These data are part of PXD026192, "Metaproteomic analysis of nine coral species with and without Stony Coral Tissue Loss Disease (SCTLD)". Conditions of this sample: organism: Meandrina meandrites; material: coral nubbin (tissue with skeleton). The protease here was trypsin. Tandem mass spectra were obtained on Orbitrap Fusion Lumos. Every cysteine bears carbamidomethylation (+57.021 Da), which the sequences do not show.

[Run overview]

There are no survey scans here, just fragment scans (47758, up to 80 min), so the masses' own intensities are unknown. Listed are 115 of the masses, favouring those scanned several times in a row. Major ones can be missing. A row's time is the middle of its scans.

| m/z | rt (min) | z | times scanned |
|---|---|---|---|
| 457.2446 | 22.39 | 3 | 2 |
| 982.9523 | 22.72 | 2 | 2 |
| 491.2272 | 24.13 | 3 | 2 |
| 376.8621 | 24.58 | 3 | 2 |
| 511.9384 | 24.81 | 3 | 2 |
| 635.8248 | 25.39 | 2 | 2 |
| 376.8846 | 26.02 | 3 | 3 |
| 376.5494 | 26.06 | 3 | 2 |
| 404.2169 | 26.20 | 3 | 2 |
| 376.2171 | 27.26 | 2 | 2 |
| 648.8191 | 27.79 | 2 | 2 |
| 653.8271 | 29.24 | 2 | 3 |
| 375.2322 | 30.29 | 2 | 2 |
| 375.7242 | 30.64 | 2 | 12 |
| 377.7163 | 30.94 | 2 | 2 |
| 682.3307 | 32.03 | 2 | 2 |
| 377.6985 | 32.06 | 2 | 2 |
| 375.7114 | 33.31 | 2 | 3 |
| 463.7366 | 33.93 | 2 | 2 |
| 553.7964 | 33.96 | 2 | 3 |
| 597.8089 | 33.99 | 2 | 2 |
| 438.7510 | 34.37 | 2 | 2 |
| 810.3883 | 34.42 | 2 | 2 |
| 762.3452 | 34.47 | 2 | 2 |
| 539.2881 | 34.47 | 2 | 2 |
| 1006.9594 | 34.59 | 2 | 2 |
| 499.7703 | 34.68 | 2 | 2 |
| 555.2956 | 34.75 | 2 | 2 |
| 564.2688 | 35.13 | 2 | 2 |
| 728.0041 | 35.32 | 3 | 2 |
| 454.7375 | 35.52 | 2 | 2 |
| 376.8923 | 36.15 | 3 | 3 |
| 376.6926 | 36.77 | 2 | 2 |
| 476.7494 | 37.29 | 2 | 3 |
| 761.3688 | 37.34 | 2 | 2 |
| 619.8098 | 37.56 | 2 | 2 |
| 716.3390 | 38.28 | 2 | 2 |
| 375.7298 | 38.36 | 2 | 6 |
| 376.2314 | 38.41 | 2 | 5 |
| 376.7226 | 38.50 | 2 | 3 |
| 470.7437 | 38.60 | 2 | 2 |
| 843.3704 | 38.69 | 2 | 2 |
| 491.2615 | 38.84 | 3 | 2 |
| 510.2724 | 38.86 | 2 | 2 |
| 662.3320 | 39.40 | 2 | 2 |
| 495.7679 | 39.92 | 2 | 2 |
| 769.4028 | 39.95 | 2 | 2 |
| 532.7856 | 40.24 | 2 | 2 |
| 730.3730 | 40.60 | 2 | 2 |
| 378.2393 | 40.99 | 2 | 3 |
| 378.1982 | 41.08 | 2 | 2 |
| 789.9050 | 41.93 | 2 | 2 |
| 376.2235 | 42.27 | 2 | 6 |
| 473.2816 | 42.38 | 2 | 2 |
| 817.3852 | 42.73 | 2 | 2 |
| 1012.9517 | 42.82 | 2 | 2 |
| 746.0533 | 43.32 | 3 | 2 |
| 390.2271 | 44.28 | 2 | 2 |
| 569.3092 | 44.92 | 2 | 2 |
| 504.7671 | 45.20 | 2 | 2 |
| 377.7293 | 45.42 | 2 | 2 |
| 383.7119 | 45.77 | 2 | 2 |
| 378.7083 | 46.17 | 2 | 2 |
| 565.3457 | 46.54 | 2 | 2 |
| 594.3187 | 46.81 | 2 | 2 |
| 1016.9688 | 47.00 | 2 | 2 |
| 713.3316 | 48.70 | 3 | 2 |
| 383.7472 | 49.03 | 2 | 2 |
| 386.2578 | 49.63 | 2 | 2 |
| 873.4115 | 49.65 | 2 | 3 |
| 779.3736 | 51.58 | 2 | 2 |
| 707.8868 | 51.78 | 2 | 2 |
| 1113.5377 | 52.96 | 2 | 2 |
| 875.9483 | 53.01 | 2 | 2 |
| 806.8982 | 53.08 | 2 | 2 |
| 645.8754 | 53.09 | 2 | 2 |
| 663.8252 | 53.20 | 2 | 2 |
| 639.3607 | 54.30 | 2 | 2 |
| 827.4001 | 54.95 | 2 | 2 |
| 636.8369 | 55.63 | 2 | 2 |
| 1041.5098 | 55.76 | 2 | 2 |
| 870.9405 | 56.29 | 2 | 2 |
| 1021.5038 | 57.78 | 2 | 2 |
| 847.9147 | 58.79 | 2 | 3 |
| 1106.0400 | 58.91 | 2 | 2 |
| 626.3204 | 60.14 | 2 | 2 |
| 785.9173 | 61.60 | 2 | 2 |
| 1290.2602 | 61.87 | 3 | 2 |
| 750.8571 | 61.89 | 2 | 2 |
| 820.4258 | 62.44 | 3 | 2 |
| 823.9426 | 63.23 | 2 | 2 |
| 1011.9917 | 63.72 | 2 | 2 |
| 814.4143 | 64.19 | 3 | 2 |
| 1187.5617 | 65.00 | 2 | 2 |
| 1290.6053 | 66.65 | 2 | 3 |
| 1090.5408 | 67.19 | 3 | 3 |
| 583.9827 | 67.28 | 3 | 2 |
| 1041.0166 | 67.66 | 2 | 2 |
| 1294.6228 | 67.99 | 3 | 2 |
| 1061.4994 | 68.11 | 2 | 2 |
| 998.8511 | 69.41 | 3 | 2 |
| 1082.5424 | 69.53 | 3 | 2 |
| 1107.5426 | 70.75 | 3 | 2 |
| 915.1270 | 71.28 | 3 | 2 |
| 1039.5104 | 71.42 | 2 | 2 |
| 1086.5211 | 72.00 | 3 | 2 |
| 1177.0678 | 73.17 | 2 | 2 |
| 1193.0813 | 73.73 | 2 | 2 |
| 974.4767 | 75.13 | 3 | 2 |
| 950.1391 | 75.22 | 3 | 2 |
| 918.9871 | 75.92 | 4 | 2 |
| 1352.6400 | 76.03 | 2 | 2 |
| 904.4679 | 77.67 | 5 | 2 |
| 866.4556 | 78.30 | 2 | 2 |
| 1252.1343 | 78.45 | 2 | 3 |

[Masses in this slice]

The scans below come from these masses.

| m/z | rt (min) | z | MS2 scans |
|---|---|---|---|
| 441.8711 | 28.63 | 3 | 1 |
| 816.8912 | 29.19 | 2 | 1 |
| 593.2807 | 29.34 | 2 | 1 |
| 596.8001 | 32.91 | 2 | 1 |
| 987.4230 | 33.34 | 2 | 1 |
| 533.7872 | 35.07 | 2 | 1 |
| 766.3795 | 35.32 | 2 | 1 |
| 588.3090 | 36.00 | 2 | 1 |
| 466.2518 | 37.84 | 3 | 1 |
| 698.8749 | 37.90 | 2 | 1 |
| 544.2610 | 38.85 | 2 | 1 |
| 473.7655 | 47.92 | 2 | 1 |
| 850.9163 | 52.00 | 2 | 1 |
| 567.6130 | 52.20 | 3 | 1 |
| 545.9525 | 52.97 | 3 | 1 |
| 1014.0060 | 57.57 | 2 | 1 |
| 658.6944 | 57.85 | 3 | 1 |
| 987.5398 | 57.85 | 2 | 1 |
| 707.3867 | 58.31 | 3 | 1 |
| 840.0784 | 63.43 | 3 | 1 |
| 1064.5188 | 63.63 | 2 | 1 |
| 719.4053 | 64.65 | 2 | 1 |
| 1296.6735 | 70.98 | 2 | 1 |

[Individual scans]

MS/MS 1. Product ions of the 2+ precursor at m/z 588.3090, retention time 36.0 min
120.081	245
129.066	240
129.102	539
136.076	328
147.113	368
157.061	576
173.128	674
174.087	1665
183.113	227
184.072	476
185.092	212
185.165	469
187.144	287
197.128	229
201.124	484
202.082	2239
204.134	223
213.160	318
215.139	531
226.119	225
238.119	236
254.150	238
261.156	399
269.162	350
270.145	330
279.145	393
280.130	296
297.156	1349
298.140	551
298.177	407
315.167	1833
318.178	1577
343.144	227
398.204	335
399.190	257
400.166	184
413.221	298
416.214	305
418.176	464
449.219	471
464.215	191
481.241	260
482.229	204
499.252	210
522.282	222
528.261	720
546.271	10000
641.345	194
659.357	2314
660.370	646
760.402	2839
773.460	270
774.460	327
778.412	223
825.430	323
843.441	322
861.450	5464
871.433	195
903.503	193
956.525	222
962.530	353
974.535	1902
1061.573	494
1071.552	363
Labelled peaks: y1-H2O 129.102; y1 147.113; internal SL-CO 173.128; a2 174.087; internal SL-H2O 183.113; b2-H2O 184.072; internal LT-CO 187.144; internal LT-H2O 197.128; internal SL 201.124; b2 202.082; y2 204.134; internal LT 215.139; y3 261.156; b3-H2O 297.156; b3-NH3 298.140; b3 315.167; y4 318.178; internal PMGG 343.144; b4-H2O 398.204; b4-NH3 399.190; internal PMGGG 400.166; b4 416.214; y5 449.219; b5-H2O 499.252; y11-H2O^2 522.282; y6 546.271; y7 659.357; y8 760.402; y9-H2O 843.441; y9 861.450; y10-H2O 956.525; y10 974.535; y11 1061.573
Candidate sequences:
1. NSLTTLPMGGGK (0.99)

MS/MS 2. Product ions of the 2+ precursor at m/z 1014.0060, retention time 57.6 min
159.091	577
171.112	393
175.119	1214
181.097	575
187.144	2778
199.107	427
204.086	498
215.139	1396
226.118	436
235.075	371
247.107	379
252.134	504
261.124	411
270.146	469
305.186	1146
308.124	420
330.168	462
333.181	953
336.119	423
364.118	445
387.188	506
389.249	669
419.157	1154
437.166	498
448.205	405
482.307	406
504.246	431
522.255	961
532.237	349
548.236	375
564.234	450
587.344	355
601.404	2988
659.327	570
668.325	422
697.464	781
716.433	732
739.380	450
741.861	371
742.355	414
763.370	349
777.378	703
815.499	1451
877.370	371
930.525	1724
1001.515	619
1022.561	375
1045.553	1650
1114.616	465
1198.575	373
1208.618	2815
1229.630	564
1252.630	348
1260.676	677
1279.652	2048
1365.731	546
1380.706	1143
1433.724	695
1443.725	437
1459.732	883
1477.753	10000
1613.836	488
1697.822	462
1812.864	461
Labelled peaks: internal PT-CO 171.112; y1 175.119; internal PT-H2O 181.097; internal TI-CO 187.144; internal PT 199.107; internal TI 215.139; internal PTA-H2O 252.134; internal YP 261.124; internal PTA 270.146; b3 330.168; b4 387.188; y3 389.249; b5-H2O 532.237; internal PTAYD 548.236; y5 601.404; y6 716.433; y13^2 739.380; y7 815.499; y8 930.525; y9 1045.553; y10 1208.618; y11 1279.652; y12 1380.706; y13-H2O 1459.732; y13 1477.753; y15 1697.822
Candidate sequences:
1. SIEGYPTAYDDVDLVTIR (0.99)

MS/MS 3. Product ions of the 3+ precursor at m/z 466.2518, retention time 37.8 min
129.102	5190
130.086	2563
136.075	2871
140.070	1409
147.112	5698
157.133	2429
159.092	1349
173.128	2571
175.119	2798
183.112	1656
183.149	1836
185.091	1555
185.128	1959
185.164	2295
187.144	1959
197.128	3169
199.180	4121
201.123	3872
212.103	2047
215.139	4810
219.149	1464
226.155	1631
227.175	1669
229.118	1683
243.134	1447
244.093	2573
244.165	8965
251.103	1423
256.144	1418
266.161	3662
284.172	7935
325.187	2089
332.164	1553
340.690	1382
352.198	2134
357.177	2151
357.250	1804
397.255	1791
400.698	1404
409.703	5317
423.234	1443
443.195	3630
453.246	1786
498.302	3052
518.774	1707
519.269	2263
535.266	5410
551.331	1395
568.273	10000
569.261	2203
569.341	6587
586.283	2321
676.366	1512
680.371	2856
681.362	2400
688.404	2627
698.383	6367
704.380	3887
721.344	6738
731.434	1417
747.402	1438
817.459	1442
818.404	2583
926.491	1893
Labelled peaks: y1-H2O 129.102; y1-NH3 130.086; y1 147.112; b2-H2O 212.103; y2-H2O 266.161; y2 284.172; b3-H2O 325.187; y6-H2O^2 340.690; internal TIH 352.198; internal IQD 357.177; y3 397.255; internal ATIH 423.234; b4-H2O 453.246; y4 498.302; y9-H2O^2 518.774; y9-NH3^2 519.269; y5-H2O 551.331; b5-H2O 568.273; b5-NH3 569.261; y5 569.341; b5 586.283; y6-H2O 680.371; b6-H2O 681.362; y6 698.383; y8 926.491
Candidate sequences:
1. QTIQDLEATIHK (0.99)

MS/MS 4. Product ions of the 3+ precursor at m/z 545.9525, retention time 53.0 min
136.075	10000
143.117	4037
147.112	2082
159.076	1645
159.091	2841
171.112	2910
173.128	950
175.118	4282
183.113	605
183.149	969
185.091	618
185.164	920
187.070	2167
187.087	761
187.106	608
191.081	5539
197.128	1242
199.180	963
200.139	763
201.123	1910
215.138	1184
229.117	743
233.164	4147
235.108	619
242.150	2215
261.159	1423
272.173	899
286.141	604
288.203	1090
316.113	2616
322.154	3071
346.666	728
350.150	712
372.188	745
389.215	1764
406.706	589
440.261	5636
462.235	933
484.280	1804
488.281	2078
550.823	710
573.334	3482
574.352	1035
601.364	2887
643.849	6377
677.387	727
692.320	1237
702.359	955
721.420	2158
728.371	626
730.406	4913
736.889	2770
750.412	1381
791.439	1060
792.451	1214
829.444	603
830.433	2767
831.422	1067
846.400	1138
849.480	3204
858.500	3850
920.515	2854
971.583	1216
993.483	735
Labelled peaks: no ion series assigned
Candidate sequences: unknown

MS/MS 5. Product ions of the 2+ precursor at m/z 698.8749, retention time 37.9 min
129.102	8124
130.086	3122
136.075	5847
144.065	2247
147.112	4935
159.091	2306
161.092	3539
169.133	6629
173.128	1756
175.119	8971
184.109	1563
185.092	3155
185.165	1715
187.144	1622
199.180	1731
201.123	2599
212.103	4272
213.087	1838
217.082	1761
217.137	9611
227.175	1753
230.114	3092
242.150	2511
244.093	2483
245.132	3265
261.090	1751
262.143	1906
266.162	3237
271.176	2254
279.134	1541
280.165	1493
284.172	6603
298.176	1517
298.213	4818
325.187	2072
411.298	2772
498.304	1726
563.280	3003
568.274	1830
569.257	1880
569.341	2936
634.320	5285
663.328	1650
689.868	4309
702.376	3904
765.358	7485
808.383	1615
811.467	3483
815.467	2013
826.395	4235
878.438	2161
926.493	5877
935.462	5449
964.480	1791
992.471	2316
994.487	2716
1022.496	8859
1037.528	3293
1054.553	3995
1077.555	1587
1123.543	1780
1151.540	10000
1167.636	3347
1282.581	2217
The same neutral mass as scan 3, in a different charge state and at about the same time. Shared peaks include scan 3's y1, y2, y4, y5 and y8.
Labelled peaks: y1-H2O 129.102; y1-NH3 130.086; y1 147.112; b2-H2O 212.103; b2-NH3 213.087; b2 230.114; y2-H2O 266.162; y2 284.172; b3-H2O 325.187; y4 498.304; b5-H2O 568.274; b5-NH3 569.257; y5 569.341; precursor-H2O^2 689.868; y7 811.467; y8 926.493; y9-NH3 1037.528; y9 1054.553; y10 1167.636
Candidate sequences:
1. QTIQDLEATIHK (0.99)

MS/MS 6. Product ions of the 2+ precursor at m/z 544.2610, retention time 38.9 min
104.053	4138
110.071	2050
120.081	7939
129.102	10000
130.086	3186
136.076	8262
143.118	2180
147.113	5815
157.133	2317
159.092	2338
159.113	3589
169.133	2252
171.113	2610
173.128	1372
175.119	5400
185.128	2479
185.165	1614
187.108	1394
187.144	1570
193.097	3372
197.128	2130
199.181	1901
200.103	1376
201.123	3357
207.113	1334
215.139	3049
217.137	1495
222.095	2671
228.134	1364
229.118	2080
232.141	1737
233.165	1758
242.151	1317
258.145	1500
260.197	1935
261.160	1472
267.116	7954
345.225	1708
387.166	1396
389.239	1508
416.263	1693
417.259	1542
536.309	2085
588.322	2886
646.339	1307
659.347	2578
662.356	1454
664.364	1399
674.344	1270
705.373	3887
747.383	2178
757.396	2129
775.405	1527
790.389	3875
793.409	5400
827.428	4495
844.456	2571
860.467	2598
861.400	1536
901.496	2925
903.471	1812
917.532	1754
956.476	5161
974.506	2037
Labelled peaks: immonium M 104.053; immonium F 120.081; y1-H2O 129.102; y1-NH3 130.086; immonium Y 136.076; y1 147.113; y2-H2O 258.145; a2 267.116; y3 389.239; y4 536.309; y5 664.364; y6-H2O 775.405; y6 793.409; y7 956.476
Candidate sequences:
1. MYEQFLEK (0.99)

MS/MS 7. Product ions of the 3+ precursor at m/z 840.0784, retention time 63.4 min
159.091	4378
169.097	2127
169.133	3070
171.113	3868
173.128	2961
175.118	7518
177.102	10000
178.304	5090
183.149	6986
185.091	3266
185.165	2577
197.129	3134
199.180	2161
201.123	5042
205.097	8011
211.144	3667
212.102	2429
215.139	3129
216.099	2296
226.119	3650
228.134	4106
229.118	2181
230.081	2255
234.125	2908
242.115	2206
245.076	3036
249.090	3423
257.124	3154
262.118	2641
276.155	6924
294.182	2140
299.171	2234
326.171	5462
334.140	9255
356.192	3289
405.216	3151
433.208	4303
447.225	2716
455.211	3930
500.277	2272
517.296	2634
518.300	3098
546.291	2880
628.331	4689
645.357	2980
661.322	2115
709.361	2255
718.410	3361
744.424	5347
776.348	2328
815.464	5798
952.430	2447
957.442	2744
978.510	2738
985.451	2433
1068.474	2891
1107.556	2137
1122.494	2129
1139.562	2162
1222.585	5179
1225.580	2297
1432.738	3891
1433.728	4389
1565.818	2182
Labelled peaks: a2 177.102; b2 205.097; y2 276.155; internal AVQ 299.171; internal PID 326.171; b3 334.140; internal VQQ 356.192; b4 433.208; internal EPID 455.211; y4-NH3 500.277; y4 517.296; a5 518.300; b5 546.291; y5-NH3 628.331; y5 645.357; b6 709.361; y6 744.424; y7 815.464; b8 957.442; y8 978.510; b9-H2O 1068.474; y9 1107.556; y10 1222.585; y12 1432.738
Candidate sequences:
1. GFEVLYM[+15.9949]TEPIDEYAVQQLKE (0.99)

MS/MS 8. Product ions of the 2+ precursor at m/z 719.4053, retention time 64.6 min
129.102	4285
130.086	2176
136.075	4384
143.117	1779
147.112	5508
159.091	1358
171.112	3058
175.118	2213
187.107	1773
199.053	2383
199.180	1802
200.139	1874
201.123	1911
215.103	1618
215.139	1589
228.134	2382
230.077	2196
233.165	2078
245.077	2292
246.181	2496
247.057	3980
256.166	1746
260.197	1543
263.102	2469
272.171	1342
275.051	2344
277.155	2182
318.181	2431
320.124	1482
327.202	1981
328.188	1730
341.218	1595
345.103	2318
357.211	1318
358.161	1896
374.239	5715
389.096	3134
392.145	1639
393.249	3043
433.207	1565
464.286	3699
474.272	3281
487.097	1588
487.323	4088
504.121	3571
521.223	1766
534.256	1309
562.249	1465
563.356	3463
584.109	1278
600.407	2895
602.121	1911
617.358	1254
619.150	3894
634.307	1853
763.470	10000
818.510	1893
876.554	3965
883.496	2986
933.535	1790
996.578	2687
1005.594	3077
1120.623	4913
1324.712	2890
Labelled peaks: y1-H2O 129.102; y1-NH3 130.086; immonium Y 136.075; a2 143.117; y1 147.112; b2 171.112; y2 260.197; b3 318.181; internal GFD 320.124; internal LIN 341.218; y3-NH3 357.211; internal DEI 358.161; y3 374.239; internal FDE 392.145; b4 433.207; y4 487.323; internal DEIY 521.223; a5 534.256; b5 562.249; y5 600.407; y6 763.470; y7 876.554; y8 1005.594; y9 1120.623; y11 1324.712
Candidate sequences:
1. LGFDEIYLINLK (0.99)

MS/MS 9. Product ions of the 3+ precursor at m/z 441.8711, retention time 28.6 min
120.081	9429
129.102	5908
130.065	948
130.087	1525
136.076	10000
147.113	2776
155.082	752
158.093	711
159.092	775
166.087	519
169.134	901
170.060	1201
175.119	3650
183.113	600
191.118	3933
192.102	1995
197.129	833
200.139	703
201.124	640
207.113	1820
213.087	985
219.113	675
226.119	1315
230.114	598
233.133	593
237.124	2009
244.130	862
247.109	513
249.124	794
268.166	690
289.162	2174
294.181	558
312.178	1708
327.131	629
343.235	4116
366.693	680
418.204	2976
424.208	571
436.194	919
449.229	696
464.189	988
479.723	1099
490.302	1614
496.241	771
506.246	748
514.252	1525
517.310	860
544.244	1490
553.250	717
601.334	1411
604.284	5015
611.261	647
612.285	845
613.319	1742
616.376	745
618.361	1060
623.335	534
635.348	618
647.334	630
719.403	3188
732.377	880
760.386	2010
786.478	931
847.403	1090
Labelled peaks: immonium F 120.081; y1-NH3 158.093; immonium W 159.092; y1 175.119; a2 191.118; b2 219.113; y3 289.162; y6^2 366.693; y4 418.204; y7^2 424.208; precursor-NH3^3 436.194; y8-H2O^2 479.723; y9-H2O^2 544.244; y9^2 553.250; y5 604.284; y6 732.377; y7 847.403
Candidate sequences:
1. AFEEDKWEGGR (0.99)

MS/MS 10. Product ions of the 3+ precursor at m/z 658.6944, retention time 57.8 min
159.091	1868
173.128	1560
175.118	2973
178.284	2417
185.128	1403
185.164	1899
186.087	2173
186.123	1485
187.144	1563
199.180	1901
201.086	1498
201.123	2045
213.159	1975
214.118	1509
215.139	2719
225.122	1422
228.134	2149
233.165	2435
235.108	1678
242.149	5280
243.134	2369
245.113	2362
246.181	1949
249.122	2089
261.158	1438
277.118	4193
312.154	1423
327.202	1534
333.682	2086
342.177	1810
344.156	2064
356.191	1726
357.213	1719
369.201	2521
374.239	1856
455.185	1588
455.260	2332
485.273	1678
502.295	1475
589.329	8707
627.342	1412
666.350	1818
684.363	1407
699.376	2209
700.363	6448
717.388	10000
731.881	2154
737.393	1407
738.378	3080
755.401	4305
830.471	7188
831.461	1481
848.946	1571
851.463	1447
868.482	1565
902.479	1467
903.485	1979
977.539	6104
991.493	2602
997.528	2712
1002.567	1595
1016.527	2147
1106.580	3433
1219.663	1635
Labelled peaks: internal AL 185.128; internal NV-CO 186.123; internal NV 214.118; internal LE-CO 215.139; b2-NH3 225.122; internal VQ 228.134; internal FL-CO 233.165; b2 242.149; internal LE 243.134; y2 246.181; internal EF-CO 249.122; internal FL 261.158; internal EF 277.118; internal QNV 342.177; internal QSQ 344.156; b3 356.191; y3-NH3 357.213; y3 374.239; b4 455.260; y4-NH3 485.273; y4 502.295; y5 589.329; b6-H2O 666.350; b6 684.363; y6-H2O 699.376; y6-NH3 700.363; y6 717.388; b7-H2O 737.393; b7-NH3 738.378; b7 755.401; y7 830.471; b8-NH3 851.463; b8 868.482; y8 977.539; b9 997.528; y9 1106.580; y10 1219.663
Candidate sequences:
1. LQNVQTALEFLQSQQVK (0.99)

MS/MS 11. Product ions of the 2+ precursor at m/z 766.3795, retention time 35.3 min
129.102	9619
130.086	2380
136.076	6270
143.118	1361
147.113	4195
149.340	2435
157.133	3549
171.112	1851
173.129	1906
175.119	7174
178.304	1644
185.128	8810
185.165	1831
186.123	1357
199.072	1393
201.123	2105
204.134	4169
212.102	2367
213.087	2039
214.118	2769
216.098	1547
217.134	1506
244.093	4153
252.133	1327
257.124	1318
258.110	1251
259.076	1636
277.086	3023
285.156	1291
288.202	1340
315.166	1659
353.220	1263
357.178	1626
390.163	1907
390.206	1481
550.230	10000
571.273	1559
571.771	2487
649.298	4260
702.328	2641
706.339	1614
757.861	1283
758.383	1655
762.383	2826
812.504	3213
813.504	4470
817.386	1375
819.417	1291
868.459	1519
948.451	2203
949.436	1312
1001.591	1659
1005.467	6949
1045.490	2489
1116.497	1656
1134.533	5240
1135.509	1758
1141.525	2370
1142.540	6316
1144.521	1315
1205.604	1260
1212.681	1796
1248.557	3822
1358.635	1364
Labelled peaks: y1-H2O 129.102; y1-NH3 130.086; y1 147.113; a2 157.133; b2 185.128; y2-H2O 186.123; y2 204.134; internal EGG 244.093; internal AVN 285.156; y3-H2O 315.166; internal GGEI 357.178; y5 550.230; y6 649.298; precursor-NH3^2 757.861; y7 762.383; y9 948.451; y10 1005.467; y11-H2O 1116.497; b11 1142.540; y12 1248.557
Candidate sequences:
1. LAVNEGGEIVCGEGK (0.90)

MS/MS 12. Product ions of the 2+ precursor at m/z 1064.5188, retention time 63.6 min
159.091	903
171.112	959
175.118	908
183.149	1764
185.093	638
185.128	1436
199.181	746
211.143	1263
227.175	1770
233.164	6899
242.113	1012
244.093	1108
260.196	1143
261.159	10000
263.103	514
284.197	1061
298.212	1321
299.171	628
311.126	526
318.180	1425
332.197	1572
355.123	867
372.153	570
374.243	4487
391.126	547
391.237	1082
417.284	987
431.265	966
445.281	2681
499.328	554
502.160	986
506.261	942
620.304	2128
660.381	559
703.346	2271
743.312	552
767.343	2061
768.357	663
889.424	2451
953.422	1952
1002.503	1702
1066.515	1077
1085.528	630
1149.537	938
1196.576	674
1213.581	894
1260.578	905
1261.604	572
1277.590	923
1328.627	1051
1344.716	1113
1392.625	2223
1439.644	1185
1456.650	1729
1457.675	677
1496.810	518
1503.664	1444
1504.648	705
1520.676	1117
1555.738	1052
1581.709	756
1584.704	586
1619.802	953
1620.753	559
Labelled peaks: immonium W 159.091; internal AV 171.112; internal LA 185.128; internal LL-CO 199.181; internal LL 227.175; a2 233.164; internal QD 244.093; y2 260.196; b2 261.159; internal LAV 284.197; internal LLA 298.212; internal AVQ 299.171; internal QDQ 372.153; b3 374.243; internal DQM[+15.9949] 391.126; y3 391.237; a4 417.284; b4 445.281; y4 506.261; y5 620.304; y6-CH4SO 703.346; y6 767.343; y7-CH4SO 889.424; y7 953.422; y8-CH4SO 1002.503; y8 1066.515; y9-CH4SO 1149.537; y11-CH4SO 1392.625; y12 1584.704
Candidate sequences:
1. FLLAVQDQM[+15.9949]LWM[+15.9949]NDMLK (0.99)

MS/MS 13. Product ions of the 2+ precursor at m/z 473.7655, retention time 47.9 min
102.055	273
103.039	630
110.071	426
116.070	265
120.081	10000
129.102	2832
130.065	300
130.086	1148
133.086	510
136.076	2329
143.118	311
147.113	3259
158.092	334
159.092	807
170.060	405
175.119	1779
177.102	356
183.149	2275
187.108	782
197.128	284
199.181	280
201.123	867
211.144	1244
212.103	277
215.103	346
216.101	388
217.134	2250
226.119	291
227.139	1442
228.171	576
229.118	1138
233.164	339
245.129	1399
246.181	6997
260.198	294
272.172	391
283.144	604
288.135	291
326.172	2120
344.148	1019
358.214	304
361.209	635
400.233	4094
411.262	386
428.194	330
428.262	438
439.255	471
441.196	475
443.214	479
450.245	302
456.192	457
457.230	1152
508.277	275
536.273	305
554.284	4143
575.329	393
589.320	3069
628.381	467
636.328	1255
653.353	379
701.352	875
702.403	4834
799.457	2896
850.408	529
Labelled peaks: immonium F 120.081; y1-H2O 129.102; y1-NH3 130.086; y1 147.113; internal PL-CO 183.149; internal DV-CO 187.108; internal LD-CO 201.123; internal PL 211.144; internal DV 215.103; a2 217.134; y2-H2O 228.171; internal LD 229.118; b2 245.129; y2 246.181; internal PLD 326.172; internal DLD 344.148; b3 358.214; y3 361.209; y7^2 400.233; internal PLDL 439.255; internal DLDV 443.214; internal LDLD 457.230; internal PLDLD 554.284; y5 589.320; internal PLDLDV 653.353; b6 701.352; y6 702.403; y7 799.457
Candidate sequences:
1. FPLDLDVK (0.90)

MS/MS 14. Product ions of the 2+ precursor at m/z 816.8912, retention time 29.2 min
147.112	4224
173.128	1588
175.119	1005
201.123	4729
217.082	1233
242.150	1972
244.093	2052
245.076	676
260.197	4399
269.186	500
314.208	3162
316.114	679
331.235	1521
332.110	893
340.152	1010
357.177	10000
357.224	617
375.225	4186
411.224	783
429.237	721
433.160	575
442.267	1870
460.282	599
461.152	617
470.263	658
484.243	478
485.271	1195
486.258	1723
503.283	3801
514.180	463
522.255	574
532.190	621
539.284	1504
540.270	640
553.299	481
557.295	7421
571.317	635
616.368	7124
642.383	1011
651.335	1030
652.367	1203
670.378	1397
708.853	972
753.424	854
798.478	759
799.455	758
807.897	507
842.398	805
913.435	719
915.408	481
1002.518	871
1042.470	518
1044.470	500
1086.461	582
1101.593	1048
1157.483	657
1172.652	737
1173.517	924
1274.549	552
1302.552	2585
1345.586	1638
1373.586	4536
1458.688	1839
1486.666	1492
Labelled peaks: y1 147.112; b2 217.082; y2 260.197; y3-NH3 314.208; internal DEA 316.114; y3 331.235; b3 332.110; a4 433.160; y4-H2O 442.267; y4 460.282; b4 461.152; b5-H2O 514.180; b5 532.190; y5-H2O 571.317; y11^2 651.335; y12^2 708.853; precursor-H2O^2 807.897; b8 915.408; y8 1002.518; b9 1044.470; y9 1101.593; b10 1173.517; a11 1274.549; b11 1302.552; a12 1345.586; b12 1373.586; b13 1486.666
Candidate sequences:
1. TDDEAVQREEEAIK (0.99)

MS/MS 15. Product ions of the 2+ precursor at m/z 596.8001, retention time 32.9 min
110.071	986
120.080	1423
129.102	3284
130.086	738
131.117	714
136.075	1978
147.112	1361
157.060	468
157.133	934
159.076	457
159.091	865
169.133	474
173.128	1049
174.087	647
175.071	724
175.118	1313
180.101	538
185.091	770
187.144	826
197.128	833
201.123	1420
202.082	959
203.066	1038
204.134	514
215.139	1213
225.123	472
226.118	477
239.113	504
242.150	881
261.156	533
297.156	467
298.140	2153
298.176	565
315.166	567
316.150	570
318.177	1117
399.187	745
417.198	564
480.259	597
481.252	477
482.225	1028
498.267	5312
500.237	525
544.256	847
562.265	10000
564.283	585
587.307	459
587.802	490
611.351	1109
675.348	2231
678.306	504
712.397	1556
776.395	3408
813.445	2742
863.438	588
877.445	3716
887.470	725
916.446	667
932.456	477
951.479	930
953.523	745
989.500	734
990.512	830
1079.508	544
Relative to scan 1, this peptide measures about 16.98 Da heavier. Shared peaks include scan 1's y1, y2, y3 and y4.
Labelled peaks: y1-H2O 129.102; y1-NH3 130.086; y1 147.112; internal SL-CO 173.128; a2 175.071; internal LT-CO 187.144; internal LT-H2O 197.128; internal SL 201.123; b2 203.066; y2 204.134; internal LT 215.139; y3 261.156; b3-H2O 298.140; b3 316.150; y4 318.177; b4-H2O 399.187; b4 417.198; y6-CH4SO 498.267; b5-H2O 500.237; y6 562.265; y7-CH4SO 611.351; y7 675.348; y8-CH4SO 712.397; y8 776.395; y9-CH4SO 813.445; y9 877.445
Candidate sequences:
1. N[+0.9840]SLTTLPM[+15.9949]GGGK (0.95)

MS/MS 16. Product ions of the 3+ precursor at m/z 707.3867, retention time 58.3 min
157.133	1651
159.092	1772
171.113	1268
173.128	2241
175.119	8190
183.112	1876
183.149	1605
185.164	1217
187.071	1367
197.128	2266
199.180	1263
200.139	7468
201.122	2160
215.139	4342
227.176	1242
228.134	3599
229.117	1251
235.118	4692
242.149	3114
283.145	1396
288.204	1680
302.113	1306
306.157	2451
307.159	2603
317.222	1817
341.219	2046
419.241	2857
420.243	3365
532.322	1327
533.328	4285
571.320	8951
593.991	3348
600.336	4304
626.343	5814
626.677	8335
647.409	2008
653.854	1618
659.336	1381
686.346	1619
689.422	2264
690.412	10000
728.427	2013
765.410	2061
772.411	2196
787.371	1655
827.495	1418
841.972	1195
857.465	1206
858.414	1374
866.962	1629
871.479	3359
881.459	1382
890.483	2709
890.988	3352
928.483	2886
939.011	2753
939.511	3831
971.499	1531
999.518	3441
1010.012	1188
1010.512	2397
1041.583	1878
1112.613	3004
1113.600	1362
Labelled peaks: a2 200.139; b2 228.134; b3 341.219; y5 600.336; y6 728.427; y7 827.495; b15^2 866.962; y15-H2O^2 881.459; y15^2 890.483; y15^2 13C 890.988
Candidate sequences:
1. NLLQFFSN[+0.9840]TNIVKPDQIK (0.30)
2. NLLQFFSNTN[+0.9840]IVKPDQIK (0.25)
3. NLLQ[+0.9840]FFSNTNIVKPDQIK (0.05)
Too few site-determining ions to place the modification firmly.

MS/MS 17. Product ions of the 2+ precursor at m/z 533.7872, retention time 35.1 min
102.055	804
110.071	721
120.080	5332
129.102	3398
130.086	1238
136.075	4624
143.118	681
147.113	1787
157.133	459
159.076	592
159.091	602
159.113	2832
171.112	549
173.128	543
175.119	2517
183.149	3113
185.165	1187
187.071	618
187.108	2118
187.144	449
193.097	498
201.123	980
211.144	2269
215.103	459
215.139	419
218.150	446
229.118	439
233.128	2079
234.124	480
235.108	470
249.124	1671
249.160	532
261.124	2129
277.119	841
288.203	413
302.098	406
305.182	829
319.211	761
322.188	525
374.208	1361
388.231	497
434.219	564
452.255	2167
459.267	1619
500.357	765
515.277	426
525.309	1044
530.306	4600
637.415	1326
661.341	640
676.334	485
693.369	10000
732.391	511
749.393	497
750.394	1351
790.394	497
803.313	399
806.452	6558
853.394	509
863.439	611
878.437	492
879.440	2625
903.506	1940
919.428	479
Labelled peaks: immonium Y 136.075; internal AV-CO 143.118; internal AV 171.112; y1 175.119; internal PL-CO 183.149; internal PL 211.144; a2 233.128; internal YA 235.108; b2 261.124; b3 374.208; y3 388.231; y8^2 452.255; y4 459.267; y5 530.306; b6-H2O 661.341; y6 693.369; y7 806.452; y8 903.506
Candidate sequences:
1. YPLYAAVNR (0.99)

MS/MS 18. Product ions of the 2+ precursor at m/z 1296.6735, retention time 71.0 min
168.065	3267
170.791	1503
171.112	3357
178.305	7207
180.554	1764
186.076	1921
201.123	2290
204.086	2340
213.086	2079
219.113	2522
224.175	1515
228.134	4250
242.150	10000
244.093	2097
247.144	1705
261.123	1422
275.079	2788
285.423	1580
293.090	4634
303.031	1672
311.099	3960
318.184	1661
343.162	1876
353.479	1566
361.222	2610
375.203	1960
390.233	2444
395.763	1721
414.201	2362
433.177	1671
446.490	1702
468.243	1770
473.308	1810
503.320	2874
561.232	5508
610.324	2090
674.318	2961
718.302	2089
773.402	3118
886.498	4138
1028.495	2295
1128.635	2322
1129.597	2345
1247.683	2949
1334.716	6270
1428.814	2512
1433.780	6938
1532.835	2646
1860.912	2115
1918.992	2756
Labelled peaks: y2-NH3 201.123; internal DVQ 343.162; y4 390.233; b4 414.201; y5 503.320; b5 561.232; b6 674.318; y13 1247.683; y14 1334.716; y15 1433.780; y16 1532.835
Candidate sequences:
1. ADVQM[+15.9949]ISGELVVSGLDSATSLITAAK (0.90)

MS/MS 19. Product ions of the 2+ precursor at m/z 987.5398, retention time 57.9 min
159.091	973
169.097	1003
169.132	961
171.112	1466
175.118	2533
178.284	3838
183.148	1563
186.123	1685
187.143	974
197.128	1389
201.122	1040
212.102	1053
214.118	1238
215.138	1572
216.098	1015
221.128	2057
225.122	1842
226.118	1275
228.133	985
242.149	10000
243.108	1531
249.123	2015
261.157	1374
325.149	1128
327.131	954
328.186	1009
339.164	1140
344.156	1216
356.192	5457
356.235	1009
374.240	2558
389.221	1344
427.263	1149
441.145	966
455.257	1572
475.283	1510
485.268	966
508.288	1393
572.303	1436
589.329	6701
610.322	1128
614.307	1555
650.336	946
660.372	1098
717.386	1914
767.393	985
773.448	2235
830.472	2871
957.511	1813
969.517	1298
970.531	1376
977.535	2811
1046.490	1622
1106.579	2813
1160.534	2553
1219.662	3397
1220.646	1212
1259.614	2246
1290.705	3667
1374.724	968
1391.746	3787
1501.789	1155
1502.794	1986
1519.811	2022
The same neutral mass as scan 10, in a different charge state and at about the same time. The peaks in common include scan 10's b4, y3, y5, y6, y7, y8, y9 and y10.
Labelled peaks: internal NV-CO 186.123; internal NV 214.118; internal QS 216.098; b2-NH3 225.122; internal VQ 228.133; b2 242.149; internal QN 243.108; internal FL 261.157; b3-NH3 339.164; internal QSQ 344.156; b3 356.192; y3 374.240; a4 427.263; b4 455.257; y4-NH3 485.268; y5-NH3 572.303; y5 589.329; y6 717.386; y7 830.472; y8 977.535; y9 1106.579; y10 1219.662; y11 1290.705; y12-NH3 1374.724; y12 1391.746; y13-H2O 1501.789; y13-NH3 1502.794; y13 1519.811
Candidate sequences:
1. LQNVQTALEFLQSQQVK (0.99)

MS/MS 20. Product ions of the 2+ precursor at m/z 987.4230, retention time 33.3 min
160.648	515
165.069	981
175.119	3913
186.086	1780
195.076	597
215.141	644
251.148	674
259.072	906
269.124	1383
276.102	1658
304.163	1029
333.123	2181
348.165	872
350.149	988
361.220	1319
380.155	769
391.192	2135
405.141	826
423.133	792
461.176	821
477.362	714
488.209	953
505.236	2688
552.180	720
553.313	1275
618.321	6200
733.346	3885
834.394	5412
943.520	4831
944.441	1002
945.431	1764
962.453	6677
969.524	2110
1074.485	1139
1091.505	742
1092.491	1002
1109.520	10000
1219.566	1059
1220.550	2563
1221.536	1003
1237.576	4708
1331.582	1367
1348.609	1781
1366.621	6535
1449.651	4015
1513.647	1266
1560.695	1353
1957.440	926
Labelled peaks: y1 175.119; b2 186.086; b3-CH4SO 269.124; internal M[+15.9949]Q 276.102; y2 304.163; b3 333.123; y3 391.192; internal QM[+15.9949]E 405.141; internal M[+15.9949]QM[+15.9949] 423.133; b4 461.176; y4-NH3 488.209; y4 505.236; internal M[+15.9949]QM[+15.9949]E 552.180; y5 618.321; y6 733.346; y7 834.394; y8-H2O 944.441; y8-NH3 945.431; y8 962.453; y9-H2O 1091.505; y9-NH3 1092.491; y9 1109.520; y10-H2O 1219.566; y10-NH3 1220.550; y10 1237.576; y11-H2O 1348.609; y11 1366.621; y12-CH4SO 1449.651; y12 1513.647
Candidate sequences:
1. ANM[+15.9949]QM[+15.9949]EQFQTDLNSER (0.99)

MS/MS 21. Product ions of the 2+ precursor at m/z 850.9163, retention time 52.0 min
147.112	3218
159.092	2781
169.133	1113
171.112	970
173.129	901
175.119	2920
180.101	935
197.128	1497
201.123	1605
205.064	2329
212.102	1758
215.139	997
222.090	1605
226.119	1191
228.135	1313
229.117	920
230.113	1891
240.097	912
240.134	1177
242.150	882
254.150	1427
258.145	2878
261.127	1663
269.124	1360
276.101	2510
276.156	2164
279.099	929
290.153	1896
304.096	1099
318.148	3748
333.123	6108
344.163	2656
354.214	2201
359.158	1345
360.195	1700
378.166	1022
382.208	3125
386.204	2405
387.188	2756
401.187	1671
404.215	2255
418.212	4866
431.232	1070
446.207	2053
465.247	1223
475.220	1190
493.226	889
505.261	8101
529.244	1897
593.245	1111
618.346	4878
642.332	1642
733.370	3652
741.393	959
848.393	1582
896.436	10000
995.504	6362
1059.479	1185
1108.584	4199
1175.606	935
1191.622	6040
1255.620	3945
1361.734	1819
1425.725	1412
Labelled peaks: y1 147.112; internal GI 171.112; internal IT-H2O 197.128; internal DI-CO 201.123; internal M[+15.9949]G 205.064; b3-CH4SO 212.102; internal IT 215.139; internal DI 229.117; internal TQ 230.113; y2-H2O 258.145; internal IM[+15.9949] 261.127; b4-CH4SO 269.124; b3 276.101; y2 276.156; internal YD 279.099; internal M[+15.9949]GI 318.148; b4 333.123; internal TQE 359.158; internal M[+15.9949]LV 360.195; internal VYD 378.166; b5-CH4SO 382.208; y3-H2O 386.204; y3-NH3 387.188; y3 404.215; a5 418.212; internal GIM[+15.9949]L 431.232; b5 446.207; internal YDIT 493.226; y4 505.261; b6-CH4SO 529.244; b6 593.245; y5 618.346; b7-CH4SO 642.332; y6 733.370; b8-CH4SO 741.393; y7 896.436; y8 995.504; y9 1108.584; y10-CH4SO 1191.622; y10 1255.620; y12-CH4SO 1361.734; y12 1425.725
Candidate sequences:
1. GAM[+15.9949]GIM[+15.9949]LVYDITQEK (0.99)

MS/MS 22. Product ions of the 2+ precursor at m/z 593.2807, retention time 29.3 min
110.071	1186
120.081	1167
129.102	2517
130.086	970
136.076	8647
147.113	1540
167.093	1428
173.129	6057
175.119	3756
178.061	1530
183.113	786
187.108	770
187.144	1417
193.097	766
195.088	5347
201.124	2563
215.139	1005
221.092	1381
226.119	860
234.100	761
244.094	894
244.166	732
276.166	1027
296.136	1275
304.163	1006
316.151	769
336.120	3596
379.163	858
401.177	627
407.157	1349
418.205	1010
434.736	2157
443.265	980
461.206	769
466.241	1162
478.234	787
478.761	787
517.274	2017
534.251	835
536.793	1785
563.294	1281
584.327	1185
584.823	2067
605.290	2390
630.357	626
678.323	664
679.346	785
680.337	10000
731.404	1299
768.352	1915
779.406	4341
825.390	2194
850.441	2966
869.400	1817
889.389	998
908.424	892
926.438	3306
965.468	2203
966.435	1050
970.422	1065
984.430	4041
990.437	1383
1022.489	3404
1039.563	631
Labelled peaks: immonium Y 136.076; y1 175.119; a2 193.097; b2 221.092; internal NE 244.094; y2 304.163; b3 336.120; a4 379.163; y3-NH3 401.177; b4 407.157; y3 418.205; y4 517.274; y5 680.337; b7 768.352; y6 779.406; y7 850.441; y8 965.468; y9 1022.489
Candidate sequences:
1. YGN[+0.9840]AVYVNER (0.99)

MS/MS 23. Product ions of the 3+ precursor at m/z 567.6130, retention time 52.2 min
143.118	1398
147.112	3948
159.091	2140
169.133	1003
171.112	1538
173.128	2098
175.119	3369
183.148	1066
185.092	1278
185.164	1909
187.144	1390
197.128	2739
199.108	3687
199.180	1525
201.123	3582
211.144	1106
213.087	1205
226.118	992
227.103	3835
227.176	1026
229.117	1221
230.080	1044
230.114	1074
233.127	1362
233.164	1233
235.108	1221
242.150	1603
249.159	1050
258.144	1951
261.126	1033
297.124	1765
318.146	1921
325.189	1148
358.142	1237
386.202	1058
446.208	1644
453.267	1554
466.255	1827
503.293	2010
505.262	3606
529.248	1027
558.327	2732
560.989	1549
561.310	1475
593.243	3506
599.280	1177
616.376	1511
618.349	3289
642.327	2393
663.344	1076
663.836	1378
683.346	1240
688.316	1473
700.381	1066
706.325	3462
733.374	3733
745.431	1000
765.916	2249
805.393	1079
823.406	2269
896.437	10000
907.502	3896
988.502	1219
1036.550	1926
Same neutral mass as scan 21, at another charge and at about the same time. The peaks in common include scan 21's b5, b6, y1, y4, y5, y6 and y7.
Labelled peaks: y1 147.112; y2-H2O 258.144; internal M[+15.9949]GI 318.146; y3-H2O 386.202; b5 446.208; y4 505.262; b6-CH4SO 529.248; b6 593.243; y5 618.349; b7-CH4SO 642.327; b7-H2O 688.316; b7 706.325; y6 733.374; b8 805.393; y7 896.437
Candidate sequences:
1. GAM[+15.9949]GIM[+15.9949]LVYDITQEK (0.99)

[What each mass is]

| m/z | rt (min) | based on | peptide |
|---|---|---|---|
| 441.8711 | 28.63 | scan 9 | AFEEDKWEGGR |
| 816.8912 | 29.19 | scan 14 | TDDEAVQREEEAIK |
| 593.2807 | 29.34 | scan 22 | YGN[+0.9840]AVYVNER |
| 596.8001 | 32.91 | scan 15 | N[+0.9840]SLTTLPM[+15.9949]GGGK |
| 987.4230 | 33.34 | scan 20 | ANM[+15.9949]QM[+15.9949]EQFQTDLNSER |
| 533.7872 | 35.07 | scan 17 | YPLYAAVNR |
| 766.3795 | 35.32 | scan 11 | LAVNEGGEIVCGEGK |
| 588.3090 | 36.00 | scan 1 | NSLTTLPMGGGK |
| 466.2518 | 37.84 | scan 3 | QTIQDLEATIHK |
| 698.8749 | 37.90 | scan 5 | QTIQDLEATIHK |
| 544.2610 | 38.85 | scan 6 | MYEQFLEK |
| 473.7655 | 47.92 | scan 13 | FPLDLDVK |
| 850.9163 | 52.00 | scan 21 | GAM[+15.9949]GIM[+15.9949]LVYDITQEK |
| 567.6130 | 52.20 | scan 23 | GAM[+15.9949]GIM[+15.9949]LVYDITQEK |
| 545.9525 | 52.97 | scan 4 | unknown |
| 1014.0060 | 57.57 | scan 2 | SIEGYPTAYDDVDLVTIR |
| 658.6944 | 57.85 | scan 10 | LQNVQTALEFLQSQQVK |
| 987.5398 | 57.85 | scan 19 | LQNVQTALEFLQSQQVK |
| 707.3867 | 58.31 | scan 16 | NLLQFFSN[+0.9840]TNIVKPDQIK (only a guess) |
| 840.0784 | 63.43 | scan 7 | GFEVLYM[+15.9949]TEPIDEYAVQQLKE |
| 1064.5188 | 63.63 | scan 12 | FLLAVQDQM[+15.9949]LWM[+15.9949]NDMLK |
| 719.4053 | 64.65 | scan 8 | LGFDEIYLINLK |
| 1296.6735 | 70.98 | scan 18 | ADVQM[+15.9949]ISGELVVSGLDSATSLITAAK |